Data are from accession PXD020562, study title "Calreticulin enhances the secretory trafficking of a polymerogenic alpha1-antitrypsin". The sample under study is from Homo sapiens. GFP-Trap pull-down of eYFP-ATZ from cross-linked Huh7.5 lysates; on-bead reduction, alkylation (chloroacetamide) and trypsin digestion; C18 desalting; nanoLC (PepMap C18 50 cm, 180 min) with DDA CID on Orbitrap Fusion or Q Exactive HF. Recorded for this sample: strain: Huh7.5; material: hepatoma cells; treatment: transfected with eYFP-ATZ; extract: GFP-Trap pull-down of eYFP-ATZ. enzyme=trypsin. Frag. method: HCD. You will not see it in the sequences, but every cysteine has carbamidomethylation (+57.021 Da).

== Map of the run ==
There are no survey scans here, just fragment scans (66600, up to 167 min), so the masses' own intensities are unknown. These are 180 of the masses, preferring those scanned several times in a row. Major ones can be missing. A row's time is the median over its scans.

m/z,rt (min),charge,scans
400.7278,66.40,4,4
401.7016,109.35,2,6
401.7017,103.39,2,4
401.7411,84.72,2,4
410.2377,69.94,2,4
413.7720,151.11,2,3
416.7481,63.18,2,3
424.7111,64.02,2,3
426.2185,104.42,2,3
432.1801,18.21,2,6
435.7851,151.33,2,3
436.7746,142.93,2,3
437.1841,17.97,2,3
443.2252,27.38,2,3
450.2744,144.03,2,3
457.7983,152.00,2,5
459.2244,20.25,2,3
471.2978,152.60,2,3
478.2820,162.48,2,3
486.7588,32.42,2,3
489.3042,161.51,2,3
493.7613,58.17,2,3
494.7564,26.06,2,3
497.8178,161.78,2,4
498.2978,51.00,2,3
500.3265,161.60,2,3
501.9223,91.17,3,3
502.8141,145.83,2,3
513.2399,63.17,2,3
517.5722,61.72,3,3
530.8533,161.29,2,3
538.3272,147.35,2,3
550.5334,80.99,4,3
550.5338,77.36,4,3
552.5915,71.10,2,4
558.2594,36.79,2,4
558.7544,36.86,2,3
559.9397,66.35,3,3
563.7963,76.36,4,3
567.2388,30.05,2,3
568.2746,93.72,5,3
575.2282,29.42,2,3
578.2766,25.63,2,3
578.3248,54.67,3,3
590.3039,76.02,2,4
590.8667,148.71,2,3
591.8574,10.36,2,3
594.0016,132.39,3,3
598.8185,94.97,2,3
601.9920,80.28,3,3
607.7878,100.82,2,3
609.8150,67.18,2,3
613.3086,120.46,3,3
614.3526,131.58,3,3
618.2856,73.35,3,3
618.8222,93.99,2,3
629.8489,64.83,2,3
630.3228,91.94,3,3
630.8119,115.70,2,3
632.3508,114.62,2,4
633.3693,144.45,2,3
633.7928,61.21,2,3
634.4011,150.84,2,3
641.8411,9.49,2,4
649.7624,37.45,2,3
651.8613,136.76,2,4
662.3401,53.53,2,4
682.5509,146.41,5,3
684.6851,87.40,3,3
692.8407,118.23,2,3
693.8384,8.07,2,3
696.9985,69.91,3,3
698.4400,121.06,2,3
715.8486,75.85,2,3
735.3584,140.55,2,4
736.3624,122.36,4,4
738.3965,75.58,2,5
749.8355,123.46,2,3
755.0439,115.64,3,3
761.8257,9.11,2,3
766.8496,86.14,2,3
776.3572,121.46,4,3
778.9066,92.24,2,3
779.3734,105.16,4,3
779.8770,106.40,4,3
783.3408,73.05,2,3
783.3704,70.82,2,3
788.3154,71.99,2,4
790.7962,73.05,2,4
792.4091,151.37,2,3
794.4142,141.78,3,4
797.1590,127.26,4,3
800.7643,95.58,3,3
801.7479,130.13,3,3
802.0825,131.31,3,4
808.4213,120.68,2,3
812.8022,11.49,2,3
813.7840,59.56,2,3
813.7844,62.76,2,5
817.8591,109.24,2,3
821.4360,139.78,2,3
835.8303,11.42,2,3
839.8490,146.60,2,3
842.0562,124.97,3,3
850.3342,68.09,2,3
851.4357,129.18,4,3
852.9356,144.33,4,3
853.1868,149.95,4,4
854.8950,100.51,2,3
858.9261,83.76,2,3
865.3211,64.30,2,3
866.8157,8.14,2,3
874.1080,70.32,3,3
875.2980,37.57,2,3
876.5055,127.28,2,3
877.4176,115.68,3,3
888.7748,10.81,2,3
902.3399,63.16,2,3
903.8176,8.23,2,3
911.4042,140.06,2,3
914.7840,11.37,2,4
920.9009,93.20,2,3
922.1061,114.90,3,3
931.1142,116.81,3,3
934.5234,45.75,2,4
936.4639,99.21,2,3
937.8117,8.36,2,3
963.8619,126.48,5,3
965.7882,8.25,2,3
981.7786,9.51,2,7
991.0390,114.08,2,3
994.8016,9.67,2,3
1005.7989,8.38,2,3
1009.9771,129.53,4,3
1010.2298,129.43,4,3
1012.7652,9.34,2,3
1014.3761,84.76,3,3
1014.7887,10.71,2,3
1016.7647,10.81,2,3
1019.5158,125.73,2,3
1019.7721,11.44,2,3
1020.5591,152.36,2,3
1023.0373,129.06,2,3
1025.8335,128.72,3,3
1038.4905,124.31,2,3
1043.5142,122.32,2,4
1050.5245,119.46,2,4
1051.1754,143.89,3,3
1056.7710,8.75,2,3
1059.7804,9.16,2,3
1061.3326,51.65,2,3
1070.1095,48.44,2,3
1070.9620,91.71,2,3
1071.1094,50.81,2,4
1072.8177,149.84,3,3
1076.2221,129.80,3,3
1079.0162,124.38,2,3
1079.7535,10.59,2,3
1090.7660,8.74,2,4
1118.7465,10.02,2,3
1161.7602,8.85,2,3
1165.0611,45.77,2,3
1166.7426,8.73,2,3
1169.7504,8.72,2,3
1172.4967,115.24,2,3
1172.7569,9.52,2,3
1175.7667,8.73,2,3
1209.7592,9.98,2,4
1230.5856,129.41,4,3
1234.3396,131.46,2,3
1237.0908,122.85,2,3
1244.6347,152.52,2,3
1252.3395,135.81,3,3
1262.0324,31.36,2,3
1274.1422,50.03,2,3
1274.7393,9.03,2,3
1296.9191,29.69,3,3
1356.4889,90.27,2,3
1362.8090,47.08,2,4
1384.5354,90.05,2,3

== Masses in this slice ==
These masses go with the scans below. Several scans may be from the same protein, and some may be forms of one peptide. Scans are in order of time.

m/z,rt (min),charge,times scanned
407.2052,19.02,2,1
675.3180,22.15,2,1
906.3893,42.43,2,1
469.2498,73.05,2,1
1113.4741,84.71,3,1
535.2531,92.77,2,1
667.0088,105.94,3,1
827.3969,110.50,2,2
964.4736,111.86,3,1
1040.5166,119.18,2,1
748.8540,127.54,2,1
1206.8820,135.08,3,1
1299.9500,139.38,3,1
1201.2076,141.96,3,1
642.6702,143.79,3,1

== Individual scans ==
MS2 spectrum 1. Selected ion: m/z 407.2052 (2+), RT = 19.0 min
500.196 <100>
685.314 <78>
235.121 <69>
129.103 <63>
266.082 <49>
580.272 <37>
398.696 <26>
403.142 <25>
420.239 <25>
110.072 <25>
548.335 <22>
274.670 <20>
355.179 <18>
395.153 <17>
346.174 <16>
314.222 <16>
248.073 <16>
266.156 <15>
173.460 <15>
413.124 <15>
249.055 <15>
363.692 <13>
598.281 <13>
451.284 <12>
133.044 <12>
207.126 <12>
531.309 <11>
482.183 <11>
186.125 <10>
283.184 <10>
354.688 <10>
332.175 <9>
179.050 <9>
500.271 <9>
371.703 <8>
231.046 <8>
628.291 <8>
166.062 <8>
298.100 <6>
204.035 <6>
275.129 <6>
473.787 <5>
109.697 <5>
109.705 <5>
Interpreted peaks: 266.082 (y2 +CS) | 403.142 (y3 +H) | 500.196 (y4 +P) | 628.291 (y5 +K) | 685.314 (y6 +G) | 186.125 (b2 +KG) | 314.222 (b3 +K) | 548.335 (b5 +PH) | 274.670 (b5++) | 354.688 (b6++ +C) | 248.073 (y2-H2O) | 482.183 (y4-H2O) | 531.309 (b5-NH3) | 266.156 (b5-NH3++) | 346.174 (b6-NH3++) | 398.696 (precursor-NH3++) | 207.126 (internal-PH-CO) | 235.121 (internal-PH) | 298.100 (internal-HC) | 395.153 (internal-PHC) | 420.239 (internal-GKPH) | 110.072 (imm. H) | 133.044 (imm. C(cam))
ID: KGKPHCS
Estimated confidence: 99%
Protein: Large ribosomal subunit protein eL6 (RPL6, Q02878)

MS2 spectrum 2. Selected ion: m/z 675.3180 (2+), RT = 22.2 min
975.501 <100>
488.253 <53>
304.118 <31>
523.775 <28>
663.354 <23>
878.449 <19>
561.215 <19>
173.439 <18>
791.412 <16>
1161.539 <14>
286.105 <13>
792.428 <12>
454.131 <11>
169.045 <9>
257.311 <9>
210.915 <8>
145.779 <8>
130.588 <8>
Interpreted peaks: 663.354 (y6) | 791.412 (y7 +Q) | 878.449 (y8 +S) | 975.501 (y9 +P) | 488.253 (y9++) | 523.775 (y10++ +A) | 304.118 (b3 +STD) | 286.105 (b3-H2O)
ID: STDAPSQSTGDRK
Estimated confidence: 99%
Protein: Trinucleotide repeat-containing gene 6B protein (TNRC6B, Q9UPQ9)

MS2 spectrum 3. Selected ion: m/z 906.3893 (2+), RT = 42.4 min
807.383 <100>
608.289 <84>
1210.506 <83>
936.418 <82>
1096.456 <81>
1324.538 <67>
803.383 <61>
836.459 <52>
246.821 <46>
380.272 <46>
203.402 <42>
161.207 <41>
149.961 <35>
Interpreted peaks: 608.289 (y6) | 807.383 (y9 +GAA) | 936.418 (y10 +E) | 1096.456 (y11 +C) | 1210.506 (y12 +N) | 1324.538 (y13 +N)
ID: ADTSLNNCEGAAGSTSEK
Estimated confidence: 90%
Protein: AN1-type zinc finger protein 5 (ZFAND5, O76080)

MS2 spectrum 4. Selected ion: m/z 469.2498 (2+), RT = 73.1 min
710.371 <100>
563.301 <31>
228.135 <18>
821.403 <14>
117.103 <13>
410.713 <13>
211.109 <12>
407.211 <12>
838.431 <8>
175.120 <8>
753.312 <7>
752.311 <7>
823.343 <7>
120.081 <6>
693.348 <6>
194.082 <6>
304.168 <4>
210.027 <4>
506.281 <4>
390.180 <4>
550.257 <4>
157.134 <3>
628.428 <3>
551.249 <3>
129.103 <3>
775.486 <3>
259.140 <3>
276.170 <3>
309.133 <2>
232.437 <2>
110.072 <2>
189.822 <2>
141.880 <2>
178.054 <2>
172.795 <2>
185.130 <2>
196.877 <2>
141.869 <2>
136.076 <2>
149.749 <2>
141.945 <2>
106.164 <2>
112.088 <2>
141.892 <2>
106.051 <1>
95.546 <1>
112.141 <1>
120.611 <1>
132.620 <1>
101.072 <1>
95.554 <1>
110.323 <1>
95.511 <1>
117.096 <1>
Interpreted peaks: 175.120 (y1 +R) | 276.170 (y2 +T) | 407.211 (y3 +M) | 506.281 (y4 +V) | 563.301 (y5 +G) | 710.371 (y6 +F) | 838.431 (y7 +Q) | 228.135 (b2 +VQ) | 259.140 (y2-NH3) | 390.180 (y3-NH3) | 693.348 (y6-NH3) | 821.403 (y7-NH3) | 410.713 (y7-H2O++) | 211.109 (b2-NH3) | 304.168 (internal-FGV) | 101.072 (imm. Q) | 112.088 (imm. R-NH3) | 120.081 (imm. F)
ID: VQFGVMTR
Estimated confidence: 99%
Protein: Hepatocyte growth factor-regulated tyrosine kinase substrate (HGS, O14964)

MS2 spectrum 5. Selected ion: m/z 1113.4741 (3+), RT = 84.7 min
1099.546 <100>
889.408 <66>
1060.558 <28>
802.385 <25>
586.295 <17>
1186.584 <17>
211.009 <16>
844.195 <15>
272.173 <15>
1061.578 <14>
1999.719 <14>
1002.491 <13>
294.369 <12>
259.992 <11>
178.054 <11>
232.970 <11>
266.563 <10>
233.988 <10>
Interpreted peaks: 272.173 (y2 +PR) | 586.295 (y5 +GQE) | 802.385 (y7 +SE) | 889.408 (y8 +S) | 1002.491 (y9 +I) | 1099.546 (y10 +P) | 1186.584 (y11 +S)
ID: ESESALMEDRDESEVSDEGGSPISSEGQEPR
Estimated confidence: 60%
Other contenders: something unlisted - 40%
Protein: Cyclin-G-associated kinase (GAK, O14976), if the peptide is right

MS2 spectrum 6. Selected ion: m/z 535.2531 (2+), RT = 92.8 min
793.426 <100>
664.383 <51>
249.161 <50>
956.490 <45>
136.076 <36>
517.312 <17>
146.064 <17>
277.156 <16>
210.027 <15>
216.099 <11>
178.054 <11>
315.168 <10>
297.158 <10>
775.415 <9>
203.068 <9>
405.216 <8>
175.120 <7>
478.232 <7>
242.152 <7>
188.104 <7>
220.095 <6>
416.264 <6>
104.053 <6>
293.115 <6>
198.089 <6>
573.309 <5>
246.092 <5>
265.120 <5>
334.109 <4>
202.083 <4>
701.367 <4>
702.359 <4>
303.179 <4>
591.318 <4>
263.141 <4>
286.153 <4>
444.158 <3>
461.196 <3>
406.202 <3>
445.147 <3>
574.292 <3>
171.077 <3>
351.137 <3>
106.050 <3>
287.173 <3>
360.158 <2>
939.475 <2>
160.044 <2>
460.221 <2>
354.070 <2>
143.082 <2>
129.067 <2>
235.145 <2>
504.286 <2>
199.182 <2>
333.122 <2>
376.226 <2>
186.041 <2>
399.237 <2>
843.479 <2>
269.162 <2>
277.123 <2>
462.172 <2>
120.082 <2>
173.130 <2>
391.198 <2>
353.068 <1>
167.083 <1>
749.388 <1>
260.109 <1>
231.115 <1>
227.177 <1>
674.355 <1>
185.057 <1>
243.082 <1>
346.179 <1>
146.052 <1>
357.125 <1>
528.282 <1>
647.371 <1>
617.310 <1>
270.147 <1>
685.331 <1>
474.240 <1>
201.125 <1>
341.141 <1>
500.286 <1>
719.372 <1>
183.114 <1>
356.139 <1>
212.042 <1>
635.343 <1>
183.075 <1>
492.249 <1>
Interpreted peaks: 106.050 (y1 +S) | 220.095 (y2 +N) | 351.137 (y3 +M) | 216.099 (b2 +NT) | 315.168 (b3 +V) | 478.232 (b4 +Y) | 591.318 (b5 +L) | 719.372 (b6 +Q) | 202.083 (y2-H2O) | 203.068 (y2-NH3) | 333.122 (y3-H2O) | 334.109 (y3-NH3) | 462.172 (y4-NH3) | 198.089 (b2-H2O) | 297.158 (b3-H2O) | 460.221 (b4-H2O) | 573.309 (b5-H2O) | 574.292 (b5-NH3) | 701.367 (b6-H2O) | 188.104 (a2) | 287.173 (a3) | 376.226 (internal-VYL) | 405.216 (internal-YLQ) | 504.286 (internal-VYLQ) | 104.053 (imm. M) | 136.076 (imm. Y)
ID: NTVYLQMNS
Estimated confidence: 99%
Protein: Immunoglobulin alpha-2 heavy chain (P0DOX2)

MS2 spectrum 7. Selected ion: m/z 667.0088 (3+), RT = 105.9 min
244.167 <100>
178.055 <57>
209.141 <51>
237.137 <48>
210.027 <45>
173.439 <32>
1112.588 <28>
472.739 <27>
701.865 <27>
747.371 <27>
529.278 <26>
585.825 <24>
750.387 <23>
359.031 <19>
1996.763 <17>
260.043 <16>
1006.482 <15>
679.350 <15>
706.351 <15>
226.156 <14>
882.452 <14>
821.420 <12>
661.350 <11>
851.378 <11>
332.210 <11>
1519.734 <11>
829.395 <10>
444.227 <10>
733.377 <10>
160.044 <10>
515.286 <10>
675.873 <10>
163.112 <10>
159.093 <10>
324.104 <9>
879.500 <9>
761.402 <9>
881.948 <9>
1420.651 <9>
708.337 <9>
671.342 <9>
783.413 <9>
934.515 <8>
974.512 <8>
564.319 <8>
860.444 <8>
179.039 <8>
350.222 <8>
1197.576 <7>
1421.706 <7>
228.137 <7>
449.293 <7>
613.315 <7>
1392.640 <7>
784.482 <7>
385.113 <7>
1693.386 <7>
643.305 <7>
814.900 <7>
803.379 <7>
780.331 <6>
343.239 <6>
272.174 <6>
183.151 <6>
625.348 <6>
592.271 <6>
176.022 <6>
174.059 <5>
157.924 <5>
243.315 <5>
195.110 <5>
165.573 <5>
Interpreted peaks: 244.167 (y2 +PK) | 343.239 (y3 +V) | 829.395 (y6 +YCY) | 1112.588 (y9 +GLL) | 881.948 (y15++) | 237.137 (b2 +HV) | 350.222 (b3 +L) | 449.293 (b4 +V) | 564.319 (b5 +D) | 679.350 (b6 +D) | 750.387 (b7 +A) | 444.227 (b8++ +H) | 472.739 (b9++ +G) | 529.278 (b10++ +L) | 585.825 (b11++ +L) | 747.371 (b13++ +YC) | 226.156 (y2-H2O) | 332.210 (b3-H2O) | 209.141 (a2) | 661.350 (precursor-NH3+++) | 324.104 (internal-YC) | 882.452 (y15++ iso1)
ID: HVLVDDAHGLLYCYVPK
Estimated confidence: 99%
Protein: Carbohydrate sulfotransferase 13 (CHST13, Q8NET6)

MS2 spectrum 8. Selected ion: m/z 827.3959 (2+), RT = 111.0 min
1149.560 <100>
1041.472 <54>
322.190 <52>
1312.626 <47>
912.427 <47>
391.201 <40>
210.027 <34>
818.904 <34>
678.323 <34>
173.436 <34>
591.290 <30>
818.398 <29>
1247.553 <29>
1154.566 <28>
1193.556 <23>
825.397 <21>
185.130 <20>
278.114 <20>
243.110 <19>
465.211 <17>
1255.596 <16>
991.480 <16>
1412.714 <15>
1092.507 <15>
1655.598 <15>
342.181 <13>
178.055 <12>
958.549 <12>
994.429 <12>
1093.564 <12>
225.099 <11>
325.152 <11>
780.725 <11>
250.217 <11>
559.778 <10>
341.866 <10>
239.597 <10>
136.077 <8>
Interpreted peaks: 322.190 (y2 +FR) | 591.290 (y5 +PGD) | 678.323 (y6 +S) | 825.397 (y7 +F) | 912.427 (y8 +S) | 1041.472 (y9 +E) | 1154.566 (y10 +L) | 1255.596 (y11 +T) | 1312.626 (y12 +G) | 243.110 (b2 +QN) | 342.181 (b3 +V) | 225.099 (b2-H2O) | 325.152 (b3-NH3) | 818.398 (precursor-H2O++) | 818.904 (precursor-NH3++)
ID: QNVGTLESFSPGDFR
Estimated confidence: 99%
Protein: Aftiphilin (AFTPH, Q6ULP2)

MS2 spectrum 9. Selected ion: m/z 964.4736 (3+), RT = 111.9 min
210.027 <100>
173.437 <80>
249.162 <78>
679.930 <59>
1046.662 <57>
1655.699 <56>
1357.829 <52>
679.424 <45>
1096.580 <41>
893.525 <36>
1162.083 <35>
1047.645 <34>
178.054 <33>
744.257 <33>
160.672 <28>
Interpreted peaks: 1046.662 (y9) | 1357.829 (y12 +PIT) | 679.424 (y12++) | 893.525 (y16++) | 1096.580 (y19++ +CDM) | 1162.083 (y20++ +M) | 249.162 (a2) | 679.930 (y12++ iso1)
ID: YIEYMCDMVAEEPITPHSKPILVR
Estimated confidence: 60%
Other contenders: something unlisted - 40%
Protein: Cyclin-G-associated kinase (GAK, O14976), if the peptide is right

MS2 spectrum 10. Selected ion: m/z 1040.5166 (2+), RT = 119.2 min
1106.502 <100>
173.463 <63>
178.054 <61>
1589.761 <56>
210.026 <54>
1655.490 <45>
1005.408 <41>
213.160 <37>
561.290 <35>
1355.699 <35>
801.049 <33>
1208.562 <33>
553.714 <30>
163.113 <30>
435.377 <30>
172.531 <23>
Interpreted peaks: 1106.502 (y11) | 1589.761 (y16) | 213.160 (b2 +VL)
ID: VLMFPATLTPSTSSQEKADG
Estimated confidence: 60%
Other contenders: something unlisted - 40%
Protein: Aftiphilin (AFTPH, Q6ULP2), if the peptide is right

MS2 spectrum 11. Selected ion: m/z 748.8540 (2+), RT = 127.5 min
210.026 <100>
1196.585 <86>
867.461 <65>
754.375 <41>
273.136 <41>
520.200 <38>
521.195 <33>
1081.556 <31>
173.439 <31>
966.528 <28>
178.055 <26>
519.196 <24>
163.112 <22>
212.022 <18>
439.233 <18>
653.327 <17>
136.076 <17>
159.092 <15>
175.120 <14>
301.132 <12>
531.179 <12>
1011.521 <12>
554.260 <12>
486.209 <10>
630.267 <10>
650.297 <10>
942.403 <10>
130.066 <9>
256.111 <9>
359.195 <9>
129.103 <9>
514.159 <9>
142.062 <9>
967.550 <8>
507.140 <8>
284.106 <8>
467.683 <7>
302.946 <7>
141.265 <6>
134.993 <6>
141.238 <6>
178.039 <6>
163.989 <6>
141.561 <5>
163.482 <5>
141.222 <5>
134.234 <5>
Interpreted peaks: 175.120 (y1 +R) | 439.233 (y3 +YT) | 554.260 (y4 +D) | 653.327 (y5 +V) | 754.375 (y6 +T) | 867.461 (y7 +L) | 966.528 (y8 +V) | 1081.556 (y9 +D) | 1196.585 (y10 +D) | 301.132 (b2 +NW) | 531.179 (b4 +DD) | 284.106 (b2-NH3) | 514.159 (b4-NH3) | 273.136 (a2) | 136.076 (imm. Y) | 159.092 (imm. W)
ID: NWDDVLTVDYTR
Estimated confidence: 99%
Protein: Protein flightless-1 homolog (FLII, Q13045)

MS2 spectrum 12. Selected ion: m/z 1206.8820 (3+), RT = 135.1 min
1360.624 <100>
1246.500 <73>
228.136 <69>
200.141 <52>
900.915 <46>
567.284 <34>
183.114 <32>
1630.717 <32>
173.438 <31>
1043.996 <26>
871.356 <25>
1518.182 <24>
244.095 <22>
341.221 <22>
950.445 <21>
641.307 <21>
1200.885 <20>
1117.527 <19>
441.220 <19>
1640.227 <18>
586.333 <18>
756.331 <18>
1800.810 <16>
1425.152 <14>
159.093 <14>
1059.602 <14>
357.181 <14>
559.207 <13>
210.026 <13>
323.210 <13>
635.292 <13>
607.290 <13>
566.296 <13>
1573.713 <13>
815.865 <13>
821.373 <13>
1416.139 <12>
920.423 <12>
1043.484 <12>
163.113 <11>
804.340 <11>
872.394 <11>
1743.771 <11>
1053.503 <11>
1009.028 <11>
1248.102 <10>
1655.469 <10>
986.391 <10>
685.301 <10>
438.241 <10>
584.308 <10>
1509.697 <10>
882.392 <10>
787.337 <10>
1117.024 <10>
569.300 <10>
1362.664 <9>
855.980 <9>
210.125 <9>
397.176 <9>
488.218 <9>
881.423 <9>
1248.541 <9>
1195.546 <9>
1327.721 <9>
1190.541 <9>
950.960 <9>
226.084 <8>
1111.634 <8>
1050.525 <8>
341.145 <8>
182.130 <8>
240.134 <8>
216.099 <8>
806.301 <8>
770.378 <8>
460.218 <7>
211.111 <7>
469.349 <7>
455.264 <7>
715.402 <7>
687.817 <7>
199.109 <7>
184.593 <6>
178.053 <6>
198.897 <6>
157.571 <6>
Interpreted peaks: 441.220 (y3 +YMK) | 641.307 (y5 +AE) | 756.331 (y6 +D) | 871.356 (y7 +D) | 986.391 (y8 +D) | 1246.500 (y10 +PY) | 1573.713 (y13 +AQK) | 787.337 (y13++) | 1630.717 (y14 +G) | 815.865 (y14++) | 1743.771 (y15 +I) | 872.394 (y15++) | 1800.810 (y16 +G) | 900.915 (y16++) | 950.445 (y17++ +V) | 1043.484 (y18++ +W) | 1117.024 (y19++ +F) | 1190.541 (y20++ +F) | 1360.624 (y23++ +PEN) | 1425.152 (y24++ +E) | 1518.182 (y26++ +GE) | 228.136 (b2 +QV) | 341.221 (b3 +I) | 455.264 (b4 +N) | 584.308 (b5 +E) | 770.378 (b7 +GE) | 1416.139 (y24-H2O++) | 1509.697 (y26-NH3++) | 210.125 (b2-H2O) | 211.111 (b2-NH3) | 323.210 (b3-H2O) | 438.241 (b4-NH3) | 566.296 (b5-H2O) | 567.284 (b5-NH3) | 881.423 (b8-H2O) | 882.392 (b8-NH3) | 200.141 (a2) | 1200.885 (precursor-H2O+++) | 216.099 (internal-NE-CO) | 226.084 (internal-NE-H2O) | 244.095 (internal-NE) | 341.145 (internal-PEN) | 357.181 (internal-INE) | 488.218 (internal-PENF) | 821.373 (internal-PENFFW) | 159.093 (imm. W) | 1117.527 (y19++ iso1)
ID: QVINEGEEPENFFWVGIGAQKPYDDDAEYMK
Estimated confidence: 99%
Protein: Protein flightless-1 homolog (FLII, Q13045)

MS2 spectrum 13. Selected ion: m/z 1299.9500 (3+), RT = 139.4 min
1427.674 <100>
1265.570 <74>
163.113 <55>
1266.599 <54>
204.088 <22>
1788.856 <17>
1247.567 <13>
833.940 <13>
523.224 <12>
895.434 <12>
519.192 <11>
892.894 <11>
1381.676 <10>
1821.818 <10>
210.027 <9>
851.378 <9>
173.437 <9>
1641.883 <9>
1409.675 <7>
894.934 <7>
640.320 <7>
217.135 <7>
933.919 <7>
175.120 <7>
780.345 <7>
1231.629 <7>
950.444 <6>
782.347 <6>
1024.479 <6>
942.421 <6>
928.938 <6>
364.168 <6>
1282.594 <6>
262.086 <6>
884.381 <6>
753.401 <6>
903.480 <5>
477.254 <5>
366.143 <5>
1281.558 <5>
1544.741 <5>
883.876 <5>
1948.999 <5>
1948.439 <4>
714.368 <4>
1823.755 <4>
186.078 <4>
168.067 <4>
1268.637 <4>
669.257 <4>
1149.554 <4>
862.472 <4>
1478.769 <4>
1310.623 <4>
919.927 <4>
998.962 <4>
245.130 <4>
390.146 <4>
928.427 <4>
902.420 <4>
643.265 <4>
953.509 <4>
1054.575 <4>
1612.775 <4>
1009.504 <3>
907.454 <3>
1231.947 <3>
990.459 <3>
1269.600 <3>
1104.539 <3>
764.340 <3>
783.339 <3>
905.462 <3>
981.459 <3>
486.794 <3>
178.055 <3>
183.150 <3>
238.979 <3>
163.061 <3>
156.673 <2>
Interpreted peaks: 364.168 (y3 +CGK) | 477.254 (y4 +L) | 640.320 (y5 +Y) | 753.401 (y6 +I) | 953.509 (y8 +SI) | 1054.575 (y9 +T) | 1381.676 (y12 +DPD) | 1544.741 (y13 +Y) | 1788.856 (y15 +PF) | 894.934 (y15++) | 262.086 (b2 +NM(ox)) | 390.146 (b3 +Q) | 519.192 (b4 +E) | 892.894 (b16++) | 942.421 (b17++ +V) | 998.962 (b18++ +L) | 782.347 (b7-H2O) | 783.339 (b7-NH3) | 895.434 (b8-H2O) | 883.876 (b16-H2O++) | 884.381 (b16-NH3++) | 933.919 (b17-NH3++) | 990.459 (b18-NH3++) | 523.224 (internal-PFYD)
ID: NM(ox)QEPIALHEMDTSNGVLLPFYDPDTSIIYLCGK
Estimated confidence: 90%
Protein: Coronin-1C (CORO1C, Q9ULV4)

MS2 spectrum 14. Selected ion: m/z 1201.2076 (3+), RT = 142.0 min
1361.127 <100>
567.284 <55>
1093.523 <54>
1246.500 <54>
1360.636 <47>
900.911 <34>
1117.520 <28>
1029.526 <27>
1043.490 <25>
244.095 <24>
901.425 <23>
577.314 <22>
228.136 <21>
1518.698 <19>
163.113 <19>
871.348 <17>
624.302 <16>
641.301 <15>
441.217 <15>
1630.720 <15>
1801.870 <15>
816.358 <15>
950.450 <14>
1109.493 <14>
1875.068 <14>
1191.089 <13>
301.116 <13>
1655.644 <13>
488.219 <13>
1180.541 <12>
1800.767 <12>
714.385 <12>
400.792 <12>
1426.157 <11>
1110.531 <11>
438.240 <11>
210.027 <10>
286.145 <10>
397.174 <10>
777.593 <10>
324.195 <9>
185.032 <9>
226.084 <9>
Compared with scan 12, this peptide measures about 17.02 Da lighter. Recurring here: that scan's y5, y7, y10, y14, y16++, y17++, y18++ and y23++. Shifted by that mass: scan 12's b3 to 324.195, b4 to 438.240, b5 to 567.284.
Interpreted peaks: 441.217 (y3 +YMK) | 641.301 (y5 +AE) | 871.348 (y7 +DD) | 1246.500 (y10 +PYD) | 1630.720 (y14) | 900.911 (y16++ +GI) | 950.450 (y17++ +V) | 1043.490 (y18++ +W) | 1360.636 (y23++) | 324.195 (b3 +(pyro)-QVI) | 438.240 (b4 +N) | 567.284 (b5 +E) | 624.302 (b6 +G) | 228.136 (internal-GIG) | 301.116 (internal-NEG) | 488.219 (internal-PENF) | 1361.127 (y23++ iso1)
ID: (pyro)-QVINEGEEPENFFWVGIGAQKPYDDDAEYMK
Estimated confidence: 90%
Protein: Protein flightless-1 homolog (FLII, Q13045)

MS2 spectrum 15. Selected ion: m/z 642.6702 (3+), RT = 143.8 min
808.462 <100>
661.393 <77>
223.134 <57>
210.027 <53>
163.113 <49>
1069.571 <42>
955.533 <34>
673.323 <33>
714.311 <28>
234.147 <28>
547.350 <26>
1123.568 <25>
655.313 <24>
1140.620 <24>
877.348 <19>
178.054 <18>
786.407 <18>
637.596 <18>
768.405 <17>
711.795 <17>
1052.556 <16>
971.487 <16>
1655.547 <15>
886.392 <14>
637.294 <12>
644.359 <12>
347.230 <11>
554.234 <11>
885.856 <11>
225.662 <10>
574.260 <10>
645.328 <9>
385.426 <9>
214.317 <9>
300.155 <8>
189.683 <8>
Interpreted peaks: 234.147 (y2 +SK) | 347.230 (y3 +L) | 547.350 (y5 +SL) | 661.393 (y6 +N) | 808.462 (y7 +F) | 955.533 (y8 +F) | 1069.571 (y9 +N) | 1140.620 (y10 +A) | 673.323 (b8) | 786.407 (b9 +L) | 971.487 (b11 +AN) | 1052.556 (y9-NH3) | 655.313 (b8-H2O) | 645.328 (a8)
ID: AGATSEGVLANFFNSLLSK
Estimated confidence: 99%
Protein: Cytoplasmic dynein 1 light intermediate chain 1 (DYNC1LI1, Q9Y6G9)

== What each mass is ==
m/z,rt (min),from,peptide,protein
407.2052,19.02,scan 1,KGKPHCS,RPL6
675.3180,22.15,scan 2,STDAPSQSTGDRK,TNRC6B
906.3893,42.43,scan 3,ADTSLNNCEGAAGSTSEK,ZFAND5
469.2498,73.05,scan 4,VQFGVMTR,HGS
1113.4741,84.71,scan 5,ESESALMEDRDESEVSDEGGSPISSEGQEPR (uncertain),"GAK, if the peptide is right"
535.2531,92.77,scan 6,NTVYLQMNS,Immunoglobulin alpha-2 heavy chain (P0DOX2)
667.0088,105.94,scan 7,HVLVDDAHGLLYCYVPK,CHST13
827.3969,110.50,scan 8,QNVGTLESFSPGDFR,AFTPH
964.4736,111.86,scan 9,YIEYMCDMVAEEPITPHSKPILVR (uncertain),"GAK, if the peptide is right"
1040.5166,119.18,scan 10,VLMFPATLTPSTSSQEKADG (uncertain),"AFTPH, if the peptide is right"
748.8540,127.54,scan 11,NWDDVLTVDYTR,FLII
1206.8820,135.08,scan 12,QVINEGEEPENFFWVGIGAQKPYDDDAEYMK,FLII
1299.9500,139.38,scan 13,NM(ox)QEPIALHEMDTSNGVLLPFYDPDTSIIYLCGK,CORO1C
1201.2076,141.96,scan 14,(pyro)-QVINEGEEPENFFWVGIGAQKPYDDDAEYMK,FLII
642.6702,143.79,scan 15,AGATSEGVLANFFNSLLSK,DYNC1LI1

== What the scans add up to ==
- Scans 11, 12 and 14: 2 peptides of Protein flightless-1 homolog (FLII, Q13045). These scans cover residues 837-848 and 1132-1162 of its 1269 residues.